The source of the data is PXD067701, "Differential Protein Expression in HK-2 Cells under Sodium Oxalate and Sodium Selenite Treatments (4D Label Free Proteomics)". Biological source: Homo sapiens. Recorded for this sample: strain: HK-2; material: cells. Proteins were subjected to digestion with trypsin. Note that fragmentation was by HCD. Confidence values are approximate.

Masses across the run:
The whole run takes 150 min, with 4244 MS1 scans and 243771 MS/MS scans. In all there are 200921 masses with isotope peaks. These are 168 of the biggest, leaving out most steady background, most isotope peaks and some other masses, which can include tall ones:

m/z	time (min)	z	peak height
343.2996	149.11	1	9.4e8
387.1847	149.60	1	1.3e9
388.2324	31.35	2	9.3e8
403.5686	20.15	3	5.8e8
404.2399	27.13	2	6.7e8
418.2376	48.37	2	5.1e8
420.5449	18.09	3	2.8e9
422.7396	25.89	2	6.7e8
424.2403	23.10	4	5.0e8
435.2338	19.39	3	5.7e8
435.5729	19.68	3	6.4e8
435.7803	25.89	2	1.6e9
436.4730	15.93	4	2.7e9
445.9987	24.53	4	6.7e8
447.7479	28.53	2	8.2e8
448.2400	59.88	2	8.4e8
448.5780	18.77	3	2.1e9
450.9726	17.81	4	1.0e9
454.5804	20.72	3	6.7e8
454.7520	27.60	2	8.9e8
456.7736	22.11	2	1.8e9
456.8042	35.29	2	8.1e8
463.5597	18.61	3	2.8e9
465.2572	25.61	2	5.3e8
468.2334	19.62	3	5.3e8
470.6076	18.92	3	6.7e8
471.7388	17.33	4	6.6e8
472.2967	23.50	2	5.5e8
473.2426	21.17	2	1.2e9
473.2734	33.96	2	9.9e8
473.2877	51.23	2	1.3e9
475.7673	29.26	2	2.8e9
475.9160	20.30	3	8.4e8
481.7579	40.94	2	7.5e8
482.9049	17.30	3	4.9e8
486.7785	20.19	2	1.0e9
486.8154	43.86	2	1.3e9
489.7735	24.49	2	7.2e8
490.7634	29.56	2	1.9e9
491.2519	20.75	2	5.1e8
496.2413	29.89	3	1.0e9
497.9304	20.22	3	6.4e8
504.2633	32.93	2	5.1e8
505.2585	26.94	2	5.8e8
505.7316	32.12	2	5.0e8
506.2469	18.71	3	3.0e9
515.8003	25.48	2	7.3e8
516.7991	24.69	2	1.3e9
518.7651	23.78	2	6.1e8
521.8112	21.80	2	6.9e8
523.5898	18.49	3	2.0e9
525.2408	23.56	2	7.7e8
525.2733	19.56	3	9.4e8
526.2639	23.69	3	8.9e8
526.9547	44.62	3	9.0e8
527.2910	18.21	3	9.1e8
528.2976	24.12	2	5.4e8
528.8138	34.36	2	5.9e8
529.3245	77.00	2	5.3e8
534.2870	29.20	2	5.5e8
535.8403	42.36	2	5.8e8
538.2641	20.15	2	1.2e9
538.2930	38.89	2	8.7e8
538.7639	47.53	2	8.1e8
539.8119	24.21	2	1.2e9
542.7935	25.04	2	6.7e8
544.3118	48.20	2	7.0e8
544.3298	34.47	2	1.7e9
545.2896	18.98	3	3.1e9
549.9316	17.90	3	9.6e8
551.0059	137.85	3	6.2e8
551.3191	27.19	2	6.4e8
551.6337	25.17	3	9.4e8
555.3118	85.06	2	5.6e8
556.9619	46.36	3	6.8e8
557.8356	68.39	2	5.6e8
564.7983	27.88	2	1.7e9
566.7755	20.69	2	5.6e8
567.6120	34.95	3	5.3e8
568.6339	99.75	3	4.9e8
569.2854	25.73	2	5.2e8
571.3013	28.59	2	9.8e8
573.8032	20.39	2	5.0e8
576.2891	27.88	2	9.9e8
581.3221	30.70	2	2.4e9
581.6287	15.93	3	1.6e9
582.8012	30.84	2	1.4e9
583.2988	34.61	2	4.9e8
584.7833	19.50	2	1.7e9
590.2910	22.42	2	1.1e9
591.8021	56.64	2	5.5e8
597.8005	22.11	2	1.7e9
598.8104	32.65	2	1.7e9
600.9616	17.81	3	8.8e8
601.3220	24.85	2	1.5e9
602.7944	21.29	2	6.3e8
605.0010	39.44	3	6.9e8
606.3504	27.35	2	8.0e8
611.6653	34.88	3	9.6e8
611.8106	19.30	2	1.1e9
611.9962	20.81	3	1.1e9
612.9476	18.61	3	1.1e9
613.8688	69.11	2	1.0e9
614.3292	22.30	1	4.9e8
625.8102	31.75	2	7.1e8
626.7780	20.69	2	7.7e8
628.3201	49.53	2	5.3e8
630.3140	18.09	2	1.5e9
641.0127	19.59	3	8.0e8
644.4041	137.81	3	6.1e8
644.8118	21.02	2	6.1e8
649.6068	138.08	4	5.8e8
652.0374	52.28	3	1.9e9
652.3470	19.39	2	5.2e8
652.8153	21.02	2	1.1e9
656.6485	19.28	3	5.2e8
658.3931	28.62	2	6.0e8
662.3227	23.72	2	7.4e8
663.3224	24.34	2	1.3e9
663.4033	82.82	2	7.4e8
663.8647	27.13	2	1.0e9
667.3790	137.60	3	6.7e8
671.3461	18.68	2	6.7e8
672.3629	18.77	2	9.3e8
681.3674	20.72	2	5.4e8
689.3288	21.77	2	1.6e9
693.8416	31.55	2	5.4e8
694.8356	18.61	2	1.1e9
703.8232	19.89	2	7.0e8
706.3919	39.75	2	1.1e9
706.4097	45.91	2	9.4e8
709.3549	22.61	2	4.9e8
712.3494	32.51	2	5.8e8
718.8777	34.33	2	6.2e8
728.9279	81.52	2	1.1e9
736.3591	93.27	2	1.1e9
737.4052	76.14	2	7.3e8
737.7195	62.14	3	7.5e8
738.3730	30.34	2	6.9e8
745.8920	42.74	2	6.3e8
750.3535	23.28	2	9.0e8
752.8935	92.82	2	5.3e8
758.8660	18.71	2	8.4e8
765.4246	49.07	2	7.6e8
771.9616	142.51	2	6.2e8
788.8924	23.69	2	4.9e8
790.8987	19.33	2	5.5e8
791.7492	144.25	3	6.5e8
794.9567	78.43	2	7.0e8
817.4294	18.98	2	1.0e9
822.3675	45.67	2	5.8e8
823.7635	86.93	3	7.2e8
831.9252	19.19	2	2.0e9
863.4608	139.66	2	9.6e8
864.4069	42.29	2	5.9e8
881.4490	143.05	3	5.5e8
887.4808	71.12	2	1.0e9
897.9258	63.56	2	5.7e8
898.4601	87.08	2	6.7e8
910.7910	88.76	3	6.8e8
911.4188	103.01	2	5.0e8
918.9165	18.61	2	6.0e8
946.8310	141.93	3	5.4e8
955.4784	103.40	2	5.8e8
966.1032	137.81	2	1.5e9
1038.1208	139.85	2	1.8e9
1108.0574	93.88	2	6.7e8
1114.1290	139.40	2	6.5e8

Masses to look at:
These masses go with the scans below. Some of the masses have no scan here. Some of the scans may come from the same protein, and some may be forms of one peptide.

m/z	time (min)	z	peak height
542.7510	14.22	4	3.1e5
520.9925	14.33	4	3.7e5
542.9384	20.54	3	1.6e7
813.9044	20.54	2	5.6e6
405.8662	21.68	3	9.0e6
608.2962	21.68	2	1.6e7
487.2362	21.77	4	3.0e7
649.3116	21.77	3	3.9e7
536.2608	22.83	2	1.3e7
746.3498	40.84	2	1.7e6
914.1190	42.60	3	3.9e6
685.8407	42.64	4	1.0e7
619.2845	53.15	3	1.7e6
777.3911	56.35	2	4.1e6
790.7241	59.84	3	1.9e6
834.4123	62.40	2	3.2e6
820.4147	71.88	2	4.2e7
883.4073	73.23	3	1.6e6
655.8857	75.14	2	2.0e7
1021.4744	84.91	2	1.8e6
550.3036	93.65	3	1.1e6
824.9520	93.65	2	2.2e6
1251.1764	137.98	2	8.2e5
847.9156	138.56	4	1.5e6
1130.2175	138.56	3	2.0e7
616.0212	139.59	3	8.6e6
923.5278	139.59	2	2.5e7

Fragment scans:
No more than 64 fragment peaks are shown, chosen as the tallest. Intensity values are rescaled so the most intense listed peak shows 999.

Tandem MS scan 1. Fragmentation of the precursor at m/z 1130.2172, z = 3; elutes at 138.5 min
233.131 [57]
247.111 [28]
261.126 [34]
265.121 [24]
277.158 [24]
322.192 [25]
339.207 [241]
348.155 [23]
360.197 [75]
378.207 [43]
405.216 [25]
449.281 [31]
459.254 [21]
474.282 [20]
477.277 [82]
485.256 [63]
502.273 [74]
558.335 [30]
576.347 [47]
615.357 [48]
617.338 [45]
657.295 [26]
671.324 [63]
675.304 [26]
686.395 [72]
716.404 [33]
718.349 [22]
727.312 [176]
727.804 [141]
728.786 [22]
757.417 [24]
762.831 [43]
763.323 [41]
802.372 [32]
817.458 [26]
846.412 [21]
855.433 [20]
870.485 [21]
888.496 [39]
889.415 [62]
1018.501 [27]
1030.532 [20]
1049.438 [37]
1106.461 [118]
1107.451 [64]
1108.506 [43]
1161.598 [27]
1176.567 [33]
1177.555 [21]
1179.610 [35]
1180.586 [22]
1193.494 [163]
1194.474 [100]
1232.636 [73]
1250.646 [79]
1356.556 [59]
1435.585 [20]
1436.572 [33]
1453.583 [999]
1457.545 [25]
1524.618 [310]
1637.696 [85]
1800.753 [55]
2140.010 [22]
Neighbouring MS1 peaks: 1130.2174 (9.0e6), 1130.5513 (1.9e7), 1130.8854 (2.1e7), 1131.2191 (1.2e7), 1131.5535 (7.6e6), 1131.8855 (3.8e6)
Assignment: YTIVVSATASDAAPLQYLAPYSGC(+57.02)SMGEYFR
Probability: 0.99
Ions assigned:
322.19 y2
485.26 y3
671.32 y5
802.37 y6
889.42 y7
1049.44 y8
1106.46 y9
1193.49 y10
1356.56 y11
1453.58 y12
727.31 y12 2+
1524.62 y13
762.83 y13 2+
1637.70 y14
265.12 b2
378.21 b3
477.28 b4
576.35 b5
1179.61 b12
1250.65 b13
1435.59 y12-H2O
1436.57 y12-NH3
247.11 b2-H2O
360.20 b3-H2O
558.34 b5-H2O
716.40 b7-H2O
817.46 b8-H2O
888.50 b9-H2O
1161.60 b12-H2O
1232.64 b13-H2O
449.28 a4
233.13 internal PY-CO
261.13 internal PY
277.16 internal YL
339.21 internal PLQ
405.22 internal LQY
502.27 internal PLQY
615.36 internal PLQYL
686.40 internal PLQYLA

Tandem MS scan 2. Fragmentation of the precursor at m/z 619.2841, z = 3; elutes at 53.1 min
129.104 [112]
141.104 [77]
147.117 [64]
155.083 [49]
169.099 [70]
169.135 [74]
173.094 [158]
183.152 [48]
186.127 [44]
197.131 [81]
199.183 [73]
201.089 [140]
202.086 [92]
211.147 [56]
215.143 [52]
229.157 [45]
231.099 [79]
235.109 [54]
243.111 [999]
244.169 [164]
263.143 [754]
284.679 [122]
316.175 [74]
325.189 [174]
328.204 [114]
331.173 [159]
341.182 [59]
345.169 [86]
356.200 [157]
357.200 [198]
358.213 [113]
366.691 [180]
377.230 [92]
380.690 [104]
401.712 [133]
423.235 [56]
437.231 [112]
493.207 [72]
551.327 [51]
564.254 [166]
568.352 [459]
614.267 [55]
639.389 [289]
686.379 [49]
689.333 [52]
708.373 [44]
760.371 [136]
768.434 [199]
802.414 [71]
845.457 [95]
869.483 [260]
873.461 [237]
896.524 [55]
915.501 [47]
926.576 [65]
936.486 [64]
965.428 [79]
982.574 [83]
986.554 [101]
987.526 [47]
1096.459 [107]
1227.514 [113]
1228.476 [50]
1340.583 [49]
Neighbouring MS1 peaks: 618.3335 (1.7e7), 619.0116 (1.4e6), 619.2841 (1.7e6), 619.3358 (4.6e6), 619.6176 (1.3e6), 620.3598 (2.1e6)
Assignment: AEMALLMMDEDEDSKK
Probability: 0.60
Close rivals: other 0.40
Ions assigned:
1096.46 y9
1340.58 y11
201.09 b2
760.37 b7
129.10 y1-H2O
173.09 a2

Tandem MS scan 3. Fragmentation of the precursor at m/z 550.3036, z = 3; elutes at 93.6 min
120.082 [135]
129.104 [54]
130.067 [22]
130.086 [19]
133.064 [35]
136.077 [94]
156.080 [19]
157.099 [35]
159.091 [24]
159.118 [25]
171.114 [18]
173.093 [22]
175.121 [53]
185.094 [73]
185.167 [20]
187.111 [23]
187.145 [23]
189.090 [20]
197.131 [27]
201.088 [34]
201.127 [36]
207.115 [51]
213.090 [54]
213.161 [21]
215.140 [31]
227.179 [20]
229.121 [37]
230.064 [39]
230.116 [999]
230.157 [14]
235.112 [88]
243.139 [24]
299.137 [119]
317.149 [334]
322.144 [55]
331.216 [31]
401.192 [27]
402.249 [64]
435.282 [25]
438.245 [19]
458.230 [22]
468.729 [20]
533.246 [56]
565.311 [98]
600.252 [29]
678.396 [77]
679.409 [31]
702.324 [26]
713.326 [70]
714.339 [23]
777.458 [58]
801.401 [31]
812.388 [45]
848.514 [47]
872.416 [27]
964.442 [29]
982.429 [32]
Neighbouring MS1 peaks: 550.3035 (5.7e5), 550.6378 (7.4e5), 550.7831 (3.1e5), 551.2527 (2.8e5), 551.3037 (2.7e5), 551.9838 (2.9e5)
Assignment: MAIEEQVAVIYAGVR
Probability: 0.99
Ions assigned:
175.12 y1
331.22 y3
402.25 y4
565.31 y5
678.40 y6
777.46 y7
848.51 y8
702.32 b6
801.40 b7
872.42 b8
136.08 immonium Y

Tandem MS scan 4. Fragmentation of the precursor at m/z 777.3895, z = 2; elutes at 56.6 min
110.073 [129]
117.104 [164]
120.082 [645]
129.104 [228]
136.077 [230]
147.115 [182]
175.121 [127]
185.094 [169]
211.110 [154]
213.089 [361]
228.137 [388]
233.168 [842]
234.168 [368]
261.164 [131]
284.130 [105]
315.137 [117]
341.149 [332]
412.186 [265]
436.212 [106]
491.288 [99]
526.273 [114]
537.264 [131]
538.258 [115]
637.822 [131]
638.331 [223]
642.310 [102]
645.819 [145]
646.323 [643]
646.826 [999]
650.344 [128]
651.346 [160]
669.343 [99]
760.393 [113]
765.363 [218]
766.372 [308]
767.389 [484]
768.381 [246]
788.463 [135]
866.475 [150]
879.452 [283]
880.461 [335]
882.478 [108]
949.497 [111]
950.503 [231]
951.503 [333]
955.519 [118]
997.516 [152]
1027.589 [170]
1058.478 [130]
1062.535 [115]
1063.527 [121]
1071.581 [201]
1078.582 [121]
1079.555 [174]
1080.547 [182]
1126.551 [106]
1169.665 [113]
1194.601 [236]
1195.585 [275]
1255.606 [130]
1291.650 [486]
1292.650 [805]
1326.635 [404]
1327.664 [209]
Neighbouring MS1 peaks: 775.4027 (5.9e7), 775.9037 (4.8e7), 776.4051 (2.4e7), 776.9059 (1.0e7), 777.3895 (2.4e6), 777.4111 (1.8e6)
Assignment: VQAEEMVEFSSGLK
Probability: 0.98
Ions assigned:
147.12 y1
491.29 y5
866.48 y8
997.52 y9
1126.55 y10
1255.61 y11
1326.64 y12
228.14 b2
129.10 y1-H2O
211.11 b2-NH3
768.38 precursor-H2O 2+
120.08 immonium F

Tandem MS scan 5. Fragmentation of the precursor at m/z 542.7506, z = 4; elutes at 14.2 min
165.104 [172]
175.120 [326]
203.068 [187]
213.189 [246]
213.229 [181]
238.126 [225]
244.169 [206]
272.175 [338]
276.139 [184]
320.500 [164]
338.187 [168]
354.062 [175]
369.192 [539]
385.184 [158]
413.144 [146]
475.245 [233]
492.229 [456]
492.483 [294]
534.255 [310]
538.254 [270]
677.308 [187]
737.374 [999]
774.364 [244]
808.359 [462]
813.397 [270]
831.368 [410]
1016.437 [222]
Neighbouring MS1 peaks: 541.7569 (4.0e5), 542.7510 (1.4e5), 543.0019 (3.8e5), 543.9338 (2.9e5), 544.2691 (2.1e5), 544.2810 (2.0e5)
Assignment: SDHRPAMGYHGQGPSDHYR
Probability: 0.90
Ions assigned:
175.12 y1
338.19 y2
475.25 y3
238.13 y3 2+
677.31 y5
774.36 y6
385.18 y10 3+
492.23 y17 4+
203.07 b2
492.48 y17 4+ isotope

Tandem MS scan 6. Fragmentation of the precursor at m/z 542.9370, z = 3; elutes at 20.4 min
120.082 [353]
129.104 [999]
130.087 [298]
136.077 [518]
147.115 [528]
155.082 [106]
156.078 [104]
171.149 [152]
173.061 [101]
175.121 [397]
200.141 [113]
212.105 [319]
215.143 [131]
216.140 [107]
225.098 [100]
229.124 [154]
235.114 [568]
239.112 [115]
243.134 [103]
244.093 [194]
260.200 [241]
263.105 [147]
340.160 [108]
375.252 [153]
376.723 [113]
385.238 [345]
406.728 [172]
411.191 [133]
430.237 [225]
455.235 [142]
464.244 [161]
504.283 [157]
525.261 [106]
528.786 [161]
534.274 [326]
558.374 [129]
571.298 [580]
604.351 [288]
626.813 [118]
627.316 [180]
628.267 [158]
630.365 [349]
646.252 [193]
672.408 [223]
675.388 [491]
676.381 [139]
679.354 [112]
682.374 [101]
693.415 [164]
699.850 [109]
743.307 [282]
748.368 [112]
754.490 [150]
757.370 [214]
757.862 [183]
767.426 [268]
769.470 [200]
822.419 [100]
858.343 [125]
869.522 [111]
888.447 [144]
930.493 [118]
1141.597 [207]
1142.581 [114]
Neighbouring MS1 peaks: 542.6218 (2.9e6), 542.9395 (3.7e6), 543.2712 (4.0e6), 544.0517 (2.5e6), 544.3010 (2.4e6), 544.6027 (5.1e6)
Assignment: DPHTYEDPNQAVLK
Probability: 0.85
Close rivals: other 0.15
Ions assigned:
147.12 y1
260.20 y2
558.37 y5
672.41 y6
769.47 y7
385.24 y7 2+
743.31 b6
858.34 b7
129.10 y1-H2O
130.09 y1-NH3
376.72 y7-NH3 2+
136.08 immonium Y

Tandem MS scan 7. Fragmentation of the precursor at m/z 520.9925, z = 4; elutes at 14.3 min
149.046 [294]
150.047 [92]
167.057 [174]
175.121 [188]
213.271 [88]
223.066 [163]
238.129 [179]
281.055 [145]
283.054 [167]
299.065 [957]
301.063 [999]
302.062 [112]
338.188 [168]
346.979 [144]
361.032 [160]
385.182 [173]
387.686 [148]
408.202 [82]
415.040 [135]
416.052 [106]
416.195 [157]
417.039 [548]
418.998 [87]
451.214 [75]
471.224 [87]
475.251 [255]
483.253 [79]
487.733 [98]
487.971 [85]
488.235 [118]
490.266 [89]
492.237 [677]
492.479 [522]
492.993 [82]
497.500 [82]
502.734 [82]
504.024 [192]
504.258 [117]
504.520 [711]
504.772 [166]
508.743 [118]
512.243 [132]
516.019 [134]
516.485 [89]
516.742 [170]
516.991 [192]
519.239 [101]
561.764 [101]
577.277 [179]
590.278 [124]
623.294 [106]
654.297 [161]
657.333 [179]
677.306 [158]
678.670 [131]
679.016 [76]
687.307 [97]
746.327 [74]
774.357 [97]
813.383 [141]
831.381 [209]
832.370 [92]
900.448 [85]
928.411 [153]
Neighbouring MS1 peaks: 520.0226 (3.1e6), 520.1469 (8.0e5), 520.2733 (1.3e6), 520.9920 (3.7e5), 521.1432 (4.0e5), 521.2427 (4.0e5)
Relative to scan 5, this peptide measures about 87.03 Da lighter. The peaks in common include scan 5's y1, y2, y3, y3 2+, y5, y6 and y10 3+.
Assignment: DHRPAMGYHGQGPSDHYR
Probability: 0.99
Ions assigned:
175.12 y1
338.19 y2
475.25 y3
238.13 y3 2+
590.28 y4
677.31 y5
774.36 y6
387.69 y6 2+
831.38 y7
416.20 y7 2+
508.74 y9 2+
385.18 y10 3+
687.31 y12 2+
577.28 b5
928.41 b8
561.76 b10 2+
654.30 b12 2+
746.33 b14 2+
813.38 y7-H2O
471.22 y8-H2O 2+
488.24 b4-H2O
516.49 precursor-H2O 4+
516.74 precursor-NH3 4+
516.99 precursor-NH3 4+ isotope

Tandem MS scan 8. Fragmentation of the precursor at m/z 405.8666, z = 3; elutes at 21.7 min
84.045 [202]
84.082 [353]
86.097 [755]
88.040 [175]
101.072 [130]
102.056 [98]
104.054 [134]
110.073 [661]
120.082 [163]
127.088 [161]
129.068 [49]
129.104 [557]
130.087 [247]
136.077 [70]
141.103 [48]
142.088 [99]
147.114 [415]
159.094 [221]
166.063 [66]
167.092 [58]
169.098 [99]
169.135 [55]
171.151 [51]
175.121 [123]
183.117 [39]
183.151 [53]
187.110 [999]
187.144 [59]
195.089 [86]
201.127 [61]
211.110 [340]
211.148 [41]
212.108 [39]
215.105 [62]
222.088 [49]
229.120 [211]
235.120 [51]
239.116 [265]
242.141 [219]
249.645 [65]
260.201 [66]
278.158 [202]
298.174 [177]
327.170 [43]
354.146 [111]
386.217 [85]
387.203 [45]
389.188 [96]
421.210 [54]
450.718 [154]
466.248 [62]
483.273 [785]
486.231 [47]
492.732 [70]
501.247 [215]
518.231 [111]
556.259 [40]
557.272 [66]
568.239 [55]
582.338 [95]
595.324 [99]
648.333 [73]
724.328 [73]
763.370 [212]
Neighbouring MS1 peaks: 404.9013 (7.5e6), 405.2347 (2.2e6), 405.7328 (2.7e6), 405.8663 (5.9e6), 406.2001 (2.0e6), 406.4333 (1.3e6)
Assignment: DVTHDLQEMK
Probability: 0.99
Ions assigned:
147.11 y1
278.16 y2
648.33 y5
763.37 y6
450.72 y7 2+
501.25 y8 2+
215.11 b2
568.24 b5
129.10 y1-H2O
130.09 y1-NH3
389.19 y3-H2O
518.23 y4-NH3
492.73 y8-NH3 2+
88.04 a1
187.11 a2
201.13 internal VT
229.12 internal DL
239.12 internal TH
354.15 internal THD
84.05 immonium E-H2O
84.08 immonium K-NH3
86.10 immonium L/I
101.07 immonium Q
102.06 immonium E
104.05 immonium M
110.07 immonium H

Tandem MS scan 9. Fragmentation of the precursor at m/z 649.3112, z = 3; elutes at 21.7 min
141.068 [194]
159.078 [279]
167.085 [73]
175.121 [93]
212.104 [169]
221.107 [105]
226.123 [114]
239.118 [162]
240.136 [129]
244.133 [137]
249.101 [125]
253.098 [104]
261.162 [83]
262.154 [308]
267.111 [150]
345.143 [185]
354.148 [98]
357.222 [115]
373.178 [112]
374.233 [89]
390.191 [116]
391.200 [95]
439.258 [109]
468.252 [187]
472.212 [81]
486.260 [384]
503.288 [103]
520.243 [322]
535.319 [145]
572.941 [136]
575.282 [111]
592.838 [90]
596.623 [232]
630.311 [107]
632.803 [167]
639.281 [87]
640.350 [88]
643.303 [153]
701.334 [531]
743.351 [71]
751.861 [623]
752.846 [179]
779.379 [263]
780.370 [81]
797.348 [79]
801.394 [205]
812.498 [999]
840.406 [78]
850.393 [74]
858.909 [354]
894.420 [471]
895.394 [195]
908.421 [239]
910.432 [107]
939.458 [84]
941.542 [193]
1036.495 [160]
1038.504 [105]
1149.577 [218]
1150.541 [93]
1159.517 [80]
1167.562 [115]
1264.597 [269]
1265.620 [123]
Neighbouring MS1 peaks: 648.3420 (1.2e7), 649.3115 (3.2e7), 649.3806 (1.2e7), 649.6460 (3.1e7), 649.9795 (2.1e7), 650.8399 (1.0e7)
Assignment: GTADVTHDLQEMKEESR
Probability: 0.99
Ions assigned:
175.12 y1
262.15 y2
391.20 y3
520.24 y4
779.38 y6
390.19 y6 2+
908.42 y7
1036.50 y8
1149.58 y9
575.28 y9 2+
1264.60 y10
632.80 y10 2+
701.33 y11 2+
751.86 y12 2+
801.39 y13 2+
858.91 y14 2+
572.94 y14 3+
894.42 y15 2+
596.62 y15 3+
159.08 b2
345.14 b4
797.35 b8
910.43 b9
1038.50 b10
1167.56 b11
373.18 y3-H2O
743.35 y12-NH3 2+
850.39 y14-NH3 2+
141.07 b2-H2O
212.10 b3-H2O
643.30 precursor-H2O 3+
221.11 internal TH-H2O
239.12 internal TH
253.10 internal HD

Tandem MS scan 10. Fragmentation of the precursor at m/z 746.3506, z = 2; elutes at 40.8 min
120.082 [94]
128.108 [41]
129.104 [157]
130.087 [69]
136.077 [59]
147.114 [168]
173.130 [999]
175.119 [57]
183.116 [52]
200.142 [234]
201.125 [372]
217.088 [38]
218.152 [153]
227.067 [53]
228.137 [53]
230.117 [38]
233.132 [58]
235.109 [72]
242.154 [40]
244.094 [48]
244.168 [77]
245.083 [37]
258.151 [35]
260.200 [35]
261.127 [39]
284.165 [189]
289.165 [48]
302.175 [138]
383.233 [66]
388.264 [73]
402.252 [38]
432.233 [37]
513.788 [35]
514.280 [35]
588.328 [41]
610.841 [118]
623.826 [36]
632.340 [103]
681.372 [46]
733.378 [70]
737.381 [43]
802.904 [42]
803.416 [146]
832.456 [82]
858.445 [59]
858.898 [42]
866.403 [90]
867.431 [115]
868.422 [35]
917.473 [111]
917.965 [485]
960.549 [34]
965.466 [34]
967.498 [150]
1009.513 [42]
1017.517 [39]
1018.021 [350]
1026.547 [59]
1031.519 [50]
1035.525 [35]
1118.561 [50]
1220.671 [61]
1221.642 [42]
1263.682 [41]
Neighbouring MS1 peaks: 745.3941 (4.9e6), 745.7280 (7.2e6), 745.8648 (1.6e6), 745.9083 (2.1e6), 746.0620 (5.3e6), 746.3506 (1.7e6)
Assignment: EDESLDNTWLNR
Probability: 0.90
Ions assigned:
175.12 y1
289.17 y2
402.25 y3
588.33 y4
803.42 y6
1031.52 y8
1118.56 y9
227.07 b2-H2O

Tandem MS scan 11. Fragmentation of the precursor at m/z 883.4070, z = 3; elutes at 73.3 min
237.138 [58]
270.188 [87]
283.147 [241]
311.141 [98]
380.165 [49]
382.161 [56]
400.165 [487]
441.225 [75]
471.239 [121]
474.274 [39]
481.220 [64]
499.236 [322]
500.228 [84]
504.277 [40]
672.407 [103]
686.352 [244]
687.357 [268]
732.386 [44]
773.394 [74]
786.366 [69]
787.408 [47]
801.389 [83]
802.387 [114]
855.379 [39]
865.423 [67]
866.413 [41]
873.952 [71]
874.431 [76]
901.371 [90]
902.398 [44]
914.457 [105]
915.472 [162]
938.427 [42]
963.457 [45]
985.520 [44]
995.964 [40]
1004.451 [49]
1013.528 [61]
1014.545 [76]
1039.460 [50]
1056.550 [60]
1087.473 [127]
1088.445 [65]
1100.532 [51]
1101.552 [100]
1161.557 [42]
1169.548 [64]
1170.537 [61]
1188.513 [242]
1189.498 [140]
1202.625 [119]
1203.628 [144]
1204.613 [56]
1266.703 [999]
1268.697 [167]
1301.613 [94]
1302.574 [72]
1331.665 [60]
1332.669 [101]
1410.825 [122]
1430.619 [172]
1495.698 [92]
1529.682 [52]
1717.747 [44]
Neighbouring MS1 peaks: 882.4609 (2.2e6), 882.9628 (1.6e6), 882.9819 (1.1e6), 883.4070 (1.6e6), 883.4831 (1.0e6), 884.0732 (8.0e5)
Assignment: YFTSAAMGTSTVEITWDETDHER as its M+1 isotope
Probability: 0.90
Ions assigned:
441.23 y3
901.37 y7
1188.51 y9
1430.62 y11
1529.68 y12
1717.75 y14
938.43 y16 2+
1039.46 y18 2+
311.14 b2
481.22 b4-H2O
283.15 a2

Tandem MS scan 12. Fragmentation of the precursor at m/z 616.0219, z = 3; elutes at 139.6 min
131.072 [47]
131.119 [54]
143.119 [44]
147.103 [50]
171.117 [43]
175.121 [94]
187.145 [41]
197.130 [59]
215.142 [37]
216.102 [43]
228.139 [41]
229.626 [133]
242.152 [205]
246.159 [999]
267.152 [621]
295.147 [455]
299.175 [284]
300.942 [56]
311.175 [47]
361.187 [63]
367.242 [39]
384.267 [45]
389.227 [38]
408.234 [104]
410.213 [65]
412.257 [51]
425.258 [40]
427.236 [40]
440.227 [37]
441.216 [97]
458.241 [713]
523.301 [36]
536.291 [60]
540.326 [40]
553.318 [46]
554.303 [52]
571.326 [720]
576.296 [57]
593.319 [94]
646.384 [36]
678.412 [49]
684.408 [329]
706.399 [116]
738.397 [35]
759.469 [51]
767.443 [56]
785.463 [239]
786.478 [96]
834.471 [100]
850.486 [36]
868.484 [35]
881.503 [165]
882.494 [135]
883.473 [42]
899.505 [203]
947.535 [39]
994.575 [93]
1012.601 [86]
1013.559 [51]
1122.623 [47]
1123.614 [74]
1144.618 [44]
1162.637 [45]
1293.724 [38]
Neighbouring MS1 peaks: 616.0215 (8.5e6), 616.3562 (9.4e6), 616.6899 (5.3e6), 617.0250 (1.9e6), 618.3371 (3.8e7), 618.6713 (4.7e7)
Assignment: FFLQGIQLNTILPDAR
Probability: 0.99
Ions assigned:
175.12 y1
246.16 y2
361.19 y3
458.24 y4
229.63 y4 2+
571.33 y5
684.41 y6
785.46 y7
899.51 y8
1012.60 y9
295.15 b2
408.23 b3
536.29 b4
593.32 b5
706.40 b6
947.54 b8
1162.64 b10
440.23 y4-H2O
441.22 y4-NH3
553.32 y5-H2O
554.30 y5-NH3
767.44 y7-H2O
881.50 y8-H2O
994.58 y9-H2O
1123.61 y10-NH3
1293.72 y12-NH3
576.30 b5-NH3
1144.62 b10-H2O
267.15 a2
143.12 internal GI-CO
171.12 internal GI
187.15 internal TI-CO
197.13 internal TI-H2O
215.14 internal TI
216.10 internal NT
228.14 internal LN
242.15 internal LQ
299.18 internal LQG
412.26 internal LQGI
427.24 internal QGIQ

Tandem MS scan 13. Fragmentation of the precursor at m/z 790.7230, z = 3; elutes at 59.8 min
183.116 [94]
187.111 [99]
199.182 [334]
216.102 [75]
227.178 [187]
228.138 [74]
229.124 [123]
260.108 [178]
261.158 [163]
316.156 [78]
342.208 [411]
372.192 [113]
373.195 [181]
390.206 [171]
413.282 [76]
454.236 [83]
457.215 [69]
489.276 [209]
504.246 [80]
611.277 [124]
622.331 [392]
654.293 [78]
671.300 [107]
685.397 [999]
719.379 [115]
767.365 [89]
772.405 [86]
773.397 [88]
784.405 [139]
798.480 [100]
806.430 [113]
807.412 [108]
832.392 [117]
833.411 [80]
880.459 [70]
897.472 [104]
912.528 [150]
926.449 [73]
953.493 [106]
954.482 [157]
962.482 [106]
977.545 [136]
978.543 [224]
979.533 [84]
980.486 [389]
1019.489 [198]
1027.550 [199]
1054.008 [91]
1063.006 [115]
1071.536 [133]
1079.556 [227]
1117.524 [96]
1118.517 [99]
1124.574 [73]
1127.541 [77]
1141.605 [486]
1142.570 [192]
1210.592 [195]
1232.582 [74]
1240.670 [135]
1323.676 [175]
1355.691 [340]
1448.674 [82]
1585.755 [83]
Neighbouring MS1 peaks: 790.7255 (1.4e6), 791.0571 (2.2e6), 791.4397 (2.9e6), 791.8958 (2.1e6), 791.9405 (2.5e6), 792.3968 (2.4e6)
Assignment: GGASQSDKTPEELFHPLGADSQV
Probability: 0.50
Close rivals: other 0.50
Ions assigned:
832.39 b9
926.45 b18 2+
1019.49 b20 2+
1063.01 b21 2+
316.16 y3-NH3
1054.01 b21-H2O 2+
1118.52 b22-NH3 2+

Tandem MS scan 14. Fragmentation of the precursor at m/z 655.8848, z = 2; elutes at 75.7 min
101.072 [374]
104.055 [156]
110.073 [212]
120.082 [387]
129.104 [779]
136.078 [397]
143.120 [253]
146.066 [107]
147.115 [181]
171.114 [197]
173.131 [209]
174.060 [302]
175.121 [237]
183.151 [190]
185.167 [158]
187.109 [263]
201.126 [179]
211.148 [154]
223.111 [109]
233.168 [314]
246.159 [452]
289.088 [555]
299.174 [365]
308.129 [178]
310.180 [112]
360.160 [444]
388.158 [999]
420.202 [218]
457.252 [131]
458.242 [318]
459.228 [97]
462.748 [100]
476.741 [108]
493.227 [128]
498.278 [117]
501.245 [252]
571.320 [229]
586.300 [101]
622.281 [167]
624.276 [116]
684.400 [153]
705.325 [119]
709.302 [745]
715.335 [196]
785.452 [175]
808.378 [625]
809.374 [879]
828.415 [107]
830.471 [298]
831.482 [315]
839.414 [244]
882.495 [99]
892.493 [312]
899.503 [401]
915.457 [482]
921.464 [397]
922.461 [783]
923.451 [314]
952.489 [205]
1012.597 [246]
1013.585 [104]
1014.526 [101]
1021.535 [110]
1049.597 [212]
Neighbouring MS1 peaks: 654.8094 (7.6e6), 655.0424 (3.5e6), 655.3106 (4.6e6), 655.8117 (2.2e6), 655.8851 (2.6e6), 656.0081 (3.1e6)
Compared with scan 12, this peptide measures about 535.29 Da lighter. Recurring here: scan 12's y1, y2, y4, y5, y6, y7, y8 and y9. Shifted by that mass: that scan's b6 to 171.11 (b2 here).
Assignment: GIQLNTILPDAR
Probability: 0.99
Ions assigned:
175.12 y1
246.16 y2
458.24 y4
571.32 y5
684.40 y6
785.45 y7
899.50 y8
1012.60 y9
171.11 b2
299.17 b3
498.28 y9-NH3 2+
143.12 a2
101.07 immonium Q

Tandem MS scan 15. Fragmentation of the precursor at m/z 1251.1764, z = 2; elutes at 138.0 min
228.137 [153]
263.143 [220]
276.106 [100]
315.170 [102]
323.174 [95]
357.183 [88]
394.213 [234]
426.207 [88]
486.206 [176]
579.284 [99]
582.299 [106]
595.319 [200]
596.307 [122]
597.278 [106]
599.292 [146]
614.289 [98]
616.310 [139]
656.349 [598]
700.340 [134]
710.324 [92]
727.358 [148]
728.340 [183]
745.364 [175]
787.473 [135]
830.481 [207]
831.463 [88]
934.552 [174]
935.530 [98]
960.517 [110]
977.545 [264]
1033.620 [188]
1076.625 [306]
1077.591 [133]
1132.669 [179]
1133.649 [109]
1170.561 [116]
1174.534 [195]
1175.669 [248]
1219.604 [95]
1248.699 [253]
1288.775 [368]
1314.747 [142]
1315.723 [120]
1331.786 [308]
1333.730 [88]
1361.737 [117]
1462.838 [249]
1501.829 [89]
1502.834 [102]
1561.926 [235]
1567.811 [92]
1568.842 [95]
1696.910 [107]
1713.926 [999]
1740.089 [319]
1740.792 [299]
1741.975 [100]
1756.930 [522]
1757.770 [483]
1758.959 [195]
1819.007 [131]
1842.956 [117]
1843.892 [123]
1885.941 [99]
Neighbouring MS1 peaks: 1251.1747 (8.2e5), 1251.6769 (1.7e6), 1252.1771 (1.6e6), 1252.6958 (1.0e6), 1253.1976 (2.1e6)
Assignment: GMSLNLEPDNVGVVVFGNDKLIK(+43.01)
Probability: 0.30
Close rivals: GMSLNLEPDNVGVVVFGNDK(+43.01)LIK 0.05; other 0.65
Too few site-determining ions to place the modification firmly.
Ions assigned, assuming the first:
830.48 y7
977.55 y8
1076.63 y9
1175.67 y10
1331.79 y12
1756.93 y16
276.11 b3
616.31 b6
745.36 b7
1170.56 b11
1842.96 b18
960.52 y8-NH3
1314.75 y12-NH3
486.21 b5-NH3
599.29 b6-NH3
727.36 b7-H2O
728.34 b7-NH3
315.17 internal SLN
357.18 internal NLE

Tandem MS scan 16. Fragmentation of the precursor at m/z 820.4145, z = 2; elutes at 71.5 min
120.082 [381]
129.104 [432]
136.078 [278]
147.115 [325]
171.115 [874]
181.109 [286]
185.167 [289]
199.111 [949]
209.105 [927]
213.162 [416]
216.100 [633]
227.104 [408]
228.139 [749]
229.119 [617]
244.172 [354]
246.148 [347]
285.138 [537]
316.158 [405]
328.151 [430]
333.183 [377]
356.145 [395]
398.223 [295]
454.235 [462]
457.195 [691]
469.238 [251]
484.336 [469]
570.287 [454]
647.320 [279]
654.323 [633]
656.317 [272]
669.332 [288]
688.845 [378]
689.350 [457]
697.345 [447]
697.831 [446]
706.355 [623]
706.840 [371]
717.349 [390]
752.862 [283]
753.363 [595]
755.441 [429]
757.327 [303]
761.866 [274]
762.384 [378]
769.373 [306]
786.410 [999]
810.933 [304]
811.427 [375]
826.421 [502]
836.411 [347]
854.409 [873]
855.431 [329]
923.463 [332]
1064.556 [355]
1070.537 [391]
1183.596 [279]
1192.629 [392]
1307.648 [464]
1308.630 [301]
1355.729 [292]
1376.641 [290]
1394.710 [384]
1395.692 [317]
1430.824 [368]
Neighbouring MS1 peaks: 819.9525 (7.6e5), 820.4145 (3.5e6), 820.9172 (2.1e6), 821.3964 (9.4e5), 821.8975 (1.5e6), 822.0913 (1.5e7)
Assignment: TPEELFHPLGADSQV
Probability: 0.98
Ions assigned:
246.15 y2
333.18 y3
689.35 y7
786.41 y8
923.46 y9
1070.54 y10
1183.60 y11
199.11 b2
328.15 b3
457.20 b4
570.29 b5
717.35 b6
854.41 b7
1064.56 b9
1192.63 b11
1307.65 b12
654.32 b12 2+
697.83 b13 2+
761.87 b14 2+
229.12 y2-NH3
316.16 y3-NH3
769.37 y8-NH3
836.41 b7-H2O
1376.64 b13-H2O
688.85 b13-H2O 2+
752.86 b14-H2O 2+
753.36 b14-NH3 2+
171.12 a2
826.42 a7
216.10 internal SQ
227.10 internal PE
285.14 internal FH
398.22 internal LFH
454.24 internal PLGAD
120.08 immonium F

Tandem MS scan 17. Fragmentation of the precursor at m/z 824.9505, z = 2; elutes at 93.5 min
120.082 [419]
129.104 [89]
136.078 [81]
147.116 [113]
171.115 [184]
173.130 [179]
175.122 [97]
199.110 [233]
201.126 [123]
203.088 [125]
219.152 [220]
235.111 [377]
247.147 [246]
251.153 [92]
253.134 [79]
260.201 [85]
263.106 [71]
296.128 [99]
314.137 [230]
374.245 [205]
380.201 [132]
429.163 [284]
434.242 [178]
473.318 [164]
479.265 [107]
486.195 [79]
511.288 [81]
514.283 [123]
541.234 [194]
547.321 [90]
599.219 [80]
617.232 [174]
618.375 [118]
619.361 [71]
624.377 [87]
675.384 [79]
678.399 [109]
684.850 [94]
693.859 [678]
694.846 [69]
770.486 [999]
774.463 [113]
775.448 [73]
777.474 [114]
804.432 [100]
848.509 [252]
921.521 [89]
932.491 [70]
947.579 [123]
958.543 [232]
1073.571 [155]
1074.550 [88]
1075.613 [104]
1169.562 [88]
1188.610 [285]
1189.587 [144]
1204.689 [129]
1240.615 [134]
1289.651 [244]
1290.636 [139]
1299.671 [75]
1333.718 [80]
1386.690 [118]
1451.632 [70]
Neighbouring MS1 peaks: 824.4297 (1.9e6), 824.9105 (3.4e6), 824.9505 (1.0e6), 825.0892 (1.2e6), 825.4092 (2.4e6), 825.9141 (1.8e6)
Same neutral mass as scan 3, in a different charge state and at about the same time. The peaks in common include that scan's y1, y6, y7 and y8.
Assignment: MAIEEQVAVIYAGVR
Probability: 0.90
Ions assigned:
175.12 y1
678.40 y6
777.47 y7
848.51 y8
947.58 y9
1075.61 y10
1204.69 y11
1333.72 y12
203.09 b2
136.08 immonium Y

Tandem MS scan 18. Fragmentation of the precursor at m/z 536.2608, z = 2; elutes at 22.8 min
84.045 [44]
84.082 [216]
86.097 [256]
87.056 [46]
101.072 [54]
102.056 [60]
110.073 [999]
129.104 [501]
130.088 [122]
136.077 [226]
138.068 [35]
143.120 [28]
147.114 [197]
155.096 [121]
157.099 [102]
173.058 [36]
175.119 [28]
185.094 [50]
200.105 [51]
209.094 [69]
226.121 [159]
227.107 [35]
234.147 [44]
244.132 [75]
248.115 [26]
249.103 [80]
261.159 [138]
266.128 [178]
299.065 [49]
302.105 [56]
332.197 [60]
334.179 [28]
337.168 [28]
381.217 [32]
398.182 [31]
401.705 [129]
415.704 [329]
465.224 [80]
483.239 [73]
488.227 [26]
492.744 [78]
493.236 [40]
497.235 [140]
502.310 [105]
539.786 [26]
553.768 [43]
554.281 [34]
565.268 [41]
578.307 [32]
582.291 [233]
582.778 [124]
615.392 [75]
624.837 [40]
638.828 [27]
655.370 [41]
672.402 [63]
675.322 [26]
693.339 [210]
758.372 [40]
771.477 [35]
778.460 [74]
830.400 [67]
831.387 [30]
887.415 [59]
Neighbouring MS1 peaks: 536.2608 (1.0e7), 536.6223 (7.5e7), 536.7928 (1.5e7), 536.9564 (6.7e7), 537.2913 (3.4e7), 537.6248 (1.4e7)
Assignment: SPEDVYFSK
Probability: 0.85
Close rivals: other 0.15
Ions assigned:
147.11 y1
234.15 y2
381.22 y3
758.37 y6
887.42 y7
492.74 y8 2+
185.09 b2
129.10 y1-H2O
130.09 y1-NH3
157.10 a2
84.05 immonium E-H2O
84.08 immonium K-NH3
102.06 immonium E
136.08 immonium Y

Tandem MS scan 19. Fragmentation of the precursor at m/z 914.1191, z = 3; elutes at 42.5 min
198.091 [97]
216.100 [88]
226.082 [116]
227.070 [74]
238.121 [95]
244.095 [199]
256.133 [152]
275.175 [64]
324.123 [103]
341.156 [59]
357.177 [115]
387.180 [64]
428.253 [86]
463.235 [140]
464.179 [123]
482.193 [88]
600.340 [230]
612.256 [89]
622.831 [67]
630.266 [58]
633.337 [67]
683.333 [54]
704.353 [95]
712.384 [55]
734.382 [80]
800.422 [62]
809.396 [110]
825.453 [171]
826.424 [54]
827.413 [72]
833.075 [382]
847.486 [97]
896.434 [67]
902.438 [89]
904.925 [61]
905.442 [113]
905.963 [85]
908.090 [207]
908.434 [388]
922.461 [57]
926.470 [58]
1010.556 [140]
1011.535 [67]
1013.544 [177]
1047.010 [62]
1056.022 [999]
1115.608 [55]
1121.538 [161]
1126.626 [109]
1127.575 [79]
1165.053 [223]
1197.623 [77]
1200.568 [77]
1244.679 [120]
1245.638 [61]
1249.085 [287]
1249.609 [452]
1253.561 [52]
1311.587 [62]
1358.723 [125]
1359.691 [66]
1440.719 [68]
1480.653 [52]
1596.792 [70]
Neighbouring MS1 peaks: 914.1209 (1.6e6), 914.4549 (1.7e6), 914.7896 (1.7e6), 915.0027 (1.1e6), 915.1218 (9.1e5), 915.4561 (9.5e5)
Assignment: QDPASMPC(+57.02)TRPPSAPHYLTAVGMGAK
Probability: 0.90
Ions assigned:
275.18 y3
463.24 y5
633.34 y7
734.38 y8
847.49 y9
622.83 y12 2+
1596.79 y16
1056.02 y20 2+
1121.54 y21 2+
1165.05 y22 2+
1200.57 y23 2+
833.08 y24 3+
244.10 b2
630.27 b6
1047.01 y20-H2O 2+
226.08 b2-H2O
227.07 b2-NH3
324.12 b3-NH3
482.19 b5-NH3
612.26 b6-H2O
1253.56 b24-NH3 2+
216.10 a2
908.09 precursor-H2O 3+
908.43 precursor-NH3 3+

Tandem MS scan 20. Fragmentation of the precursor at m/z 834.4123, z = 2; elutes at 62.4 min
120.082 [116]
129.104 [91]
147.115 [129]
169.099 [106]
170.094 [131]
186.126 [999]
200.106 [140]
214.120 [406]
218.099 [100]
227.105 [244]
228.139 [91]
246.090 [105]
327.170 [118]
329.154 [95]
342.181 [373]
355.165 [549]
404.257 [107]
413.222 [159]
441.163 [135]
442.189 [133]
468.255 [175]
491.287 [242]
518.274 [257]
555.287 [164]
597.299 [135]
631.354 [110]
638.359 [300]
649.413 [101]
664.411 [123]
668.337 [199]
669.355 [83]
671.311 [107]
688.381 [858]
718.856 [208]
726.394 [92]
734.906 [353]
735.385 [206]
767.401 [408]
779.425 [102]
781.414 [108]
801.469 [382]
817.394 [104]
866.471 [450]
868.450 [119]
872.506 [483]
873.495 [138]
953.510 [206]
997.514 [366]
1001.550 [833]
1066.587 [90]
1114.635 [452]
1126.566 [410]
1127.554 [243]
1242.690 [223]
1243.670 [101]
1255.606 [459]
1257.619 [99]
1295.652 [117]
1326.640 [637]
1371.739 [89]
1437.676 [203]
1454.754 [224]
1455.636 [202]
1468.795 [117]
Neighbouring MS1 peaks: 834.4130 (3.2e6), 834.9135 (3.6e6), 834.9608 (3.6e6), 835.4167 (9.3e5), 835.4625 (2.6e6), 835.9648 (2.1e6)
Relative to scan 4, the neutral mass is about 114.05 Da heavier. Shared peaks include that scan's y1, y5, y8, y9, y10, y11 and y12. Shifted by that mass: scan 4's b2 to 342.18 (b3 here).
Assignment: NVQAEEMVEFSSGLK
Probability: 0.99
Ions assigned:
147.12 y1
404.26 y4
491.29 y5
638.36 y6
767.40 y7
866.47 y8
997.51 y9
1126.57 y10
1255.61 y11
1326.64 y12
214.12 b2
342.18 b3
413.22 b4
671.31 b6
129.10 y1-H2O
1437.68 y13-NH3
718.86 y13-H2O 2+
186.13 a2
120.08 immonium F

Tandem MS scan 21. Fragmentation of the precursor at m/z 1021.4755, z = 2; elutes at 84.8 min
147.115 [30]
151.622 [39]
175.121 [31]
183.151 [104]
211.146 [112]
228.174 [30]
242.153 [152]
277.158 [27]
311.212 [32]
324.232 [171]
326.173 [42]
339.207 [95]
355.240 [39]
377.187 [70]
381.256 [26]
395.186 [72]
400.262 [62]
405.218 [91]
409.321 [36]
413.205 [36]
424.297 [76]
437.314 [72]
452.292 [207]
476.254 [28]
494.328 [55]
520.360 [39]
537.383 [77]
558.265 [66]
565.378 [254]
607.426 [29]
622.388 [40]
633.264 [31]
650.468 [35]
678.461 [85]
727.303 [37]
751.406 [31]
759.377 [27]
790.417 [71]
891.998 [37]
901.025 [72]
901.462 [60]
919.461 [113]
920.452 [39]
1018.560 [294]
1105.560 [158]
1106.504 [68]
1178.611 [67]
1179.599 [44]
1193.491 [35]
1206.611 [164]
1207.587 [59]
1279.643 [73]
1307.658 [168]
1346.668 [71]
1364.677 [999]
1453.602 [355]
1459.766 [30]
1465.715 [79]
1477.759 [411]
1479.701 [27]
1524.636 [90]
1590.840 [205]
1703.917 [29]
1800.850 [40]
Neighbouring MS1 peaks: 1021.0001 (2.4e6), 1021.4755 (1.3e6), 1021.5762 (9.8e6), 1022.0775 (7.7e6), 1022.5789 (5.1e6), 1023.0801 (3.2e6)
Compared with scan 1, the neutral mass is about 1346.69 Da lighter. Shared peaks include scan 1's y10, y12, y12 2+ and y13.
Assignment: LQYLAPYSGC(+57.02)SMGEYFR
Probability: 0.75
Close rivals: other 0.25
Ions assigned:
175.12 y1
1193.49 y10
1453.60 y12
727.30 y12 2+
1524.64 y13
242.15 b2
405.22 b3
919.46 b8-NH3

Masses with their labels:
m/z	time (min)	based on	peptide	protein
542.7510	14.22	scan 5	SDHRPAMGYHGQGPSDHYR	CHD2
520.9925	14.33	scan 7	DHRPAMGYHGQGPSDHYR	CHD2
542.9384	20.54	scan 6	DPHTYEDPNQAVLK	EPHA2
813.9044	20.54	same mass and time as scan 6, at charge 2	DPHTYEDPNQAVLK	EPHA2
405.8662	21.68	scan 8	DVTHDLQEMK	SLC2A1
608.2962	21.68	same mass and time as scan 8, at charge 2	DVTHDLQEMK	SLC2A1
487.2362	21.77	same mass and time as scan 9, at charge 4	GTADVTHDLQEMKEESR	SLC2A1
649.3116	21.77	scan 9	GTADVTHDLQEMKEESR	SLC2A1
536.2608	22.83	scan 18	SPEDVYFSK	EPHA2
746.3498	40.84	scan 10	EDESLDNTWLNR	STAG1
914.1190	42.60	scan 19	QDPASMPC(+57.02)TRPPSAPHYLTAVGMGAK	EPHA2
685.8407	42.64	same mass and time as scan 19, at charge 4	QDPASMPC(+57.02)TRPPSAPHYLTAVGMGAK	EPHA2
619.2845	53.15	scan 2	AEMALLMMDEDEDSKK (uncertain)	ESF1, if the peptide is right
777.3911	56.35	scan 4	VQAEEMVEFSSGLK	ATP5F1A
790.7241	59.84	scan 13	GGASQSDKTPEELFHPLGADSQV (only a guess)	SLC2A1, if the peptide is right
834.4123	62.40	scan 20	NVQAEEMVEFSSGLK	ATP5F1A
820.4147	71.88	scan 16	TPEELFHPLGADSQV	SLC2A1
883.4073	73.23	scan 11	YFTSAAMGTSTVEITWDETDHER as its M+1 isotope	ESF1
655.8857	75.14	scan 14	GIQLNTILPDAR	LAMP1
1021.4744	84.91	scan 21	LQYLAPYSGC(+57.02)SMGEYFR (uncertain)	ATP5F1A, if the peptide is right
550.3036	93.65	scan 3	MAIEEQVAVIYAGVR	ATP5F1A
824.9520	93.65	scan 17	MAIEEQVAVIYAGVR	ATP5F1A
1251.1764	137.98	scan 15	GMSLNLEPDNVGVVVFGNDKLIK(+43.01) (only a guess)	ATP5F1A, if the peptide is right
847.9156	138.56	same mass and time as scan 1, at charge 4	YTIVVSATASDAAPLQYLAPYSGC(+57.02)SMGEYFR	ATP5F1A
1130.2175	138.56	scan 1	YTIVVSATASDAAPLQYLAPYSGC(+57.02)SMGEYFR	ATP5F1A
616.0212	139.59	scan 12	FFLQGIQLNTILPDAR	LAMP1
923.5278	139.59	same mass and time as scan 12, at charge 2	FFLQGIQLNTILPDAR	LAMP1

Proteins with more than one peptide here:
- Scans 1, 3, 4, 17 and 20: 4 peptides of ATP synthase F(1) complex subunit alpha, mitochondrial (ATP5F1A, P25705). These scans cover residues 89-103, 271-301 and 479-493 of its 553 residues. Scans 15 and 21 may belong here too.
- Scans 5 and 7: 2 peptides of Chromodomain-helicase-DNA-binding protein 2 (CHD2, O14647). These scans cover residues 1745-1763 of its 1828 residues.
- Scans 6, 18 and 19: 3 peptides of Ephrin type-A receptor 2 (EPHA2, P29317). These scans cover residues 318-343, 570-578 and 590-603 of its 976 residues.
- Scans 8, 9 and 16: 3 peptides of Solute carrier family 2, facilitated glucose transporter member 1 (SLC2A1, P11166). These scans cover residues 233-249 and 478-492 of its 492 residues. Scan 13 may belong here too.
- Scans 12 and 14: 2 peptides of Lysosome-associated membrane glycoprotein 1 (LAMP1, P11279). These scans cover residues 299-314 of its 417 residues.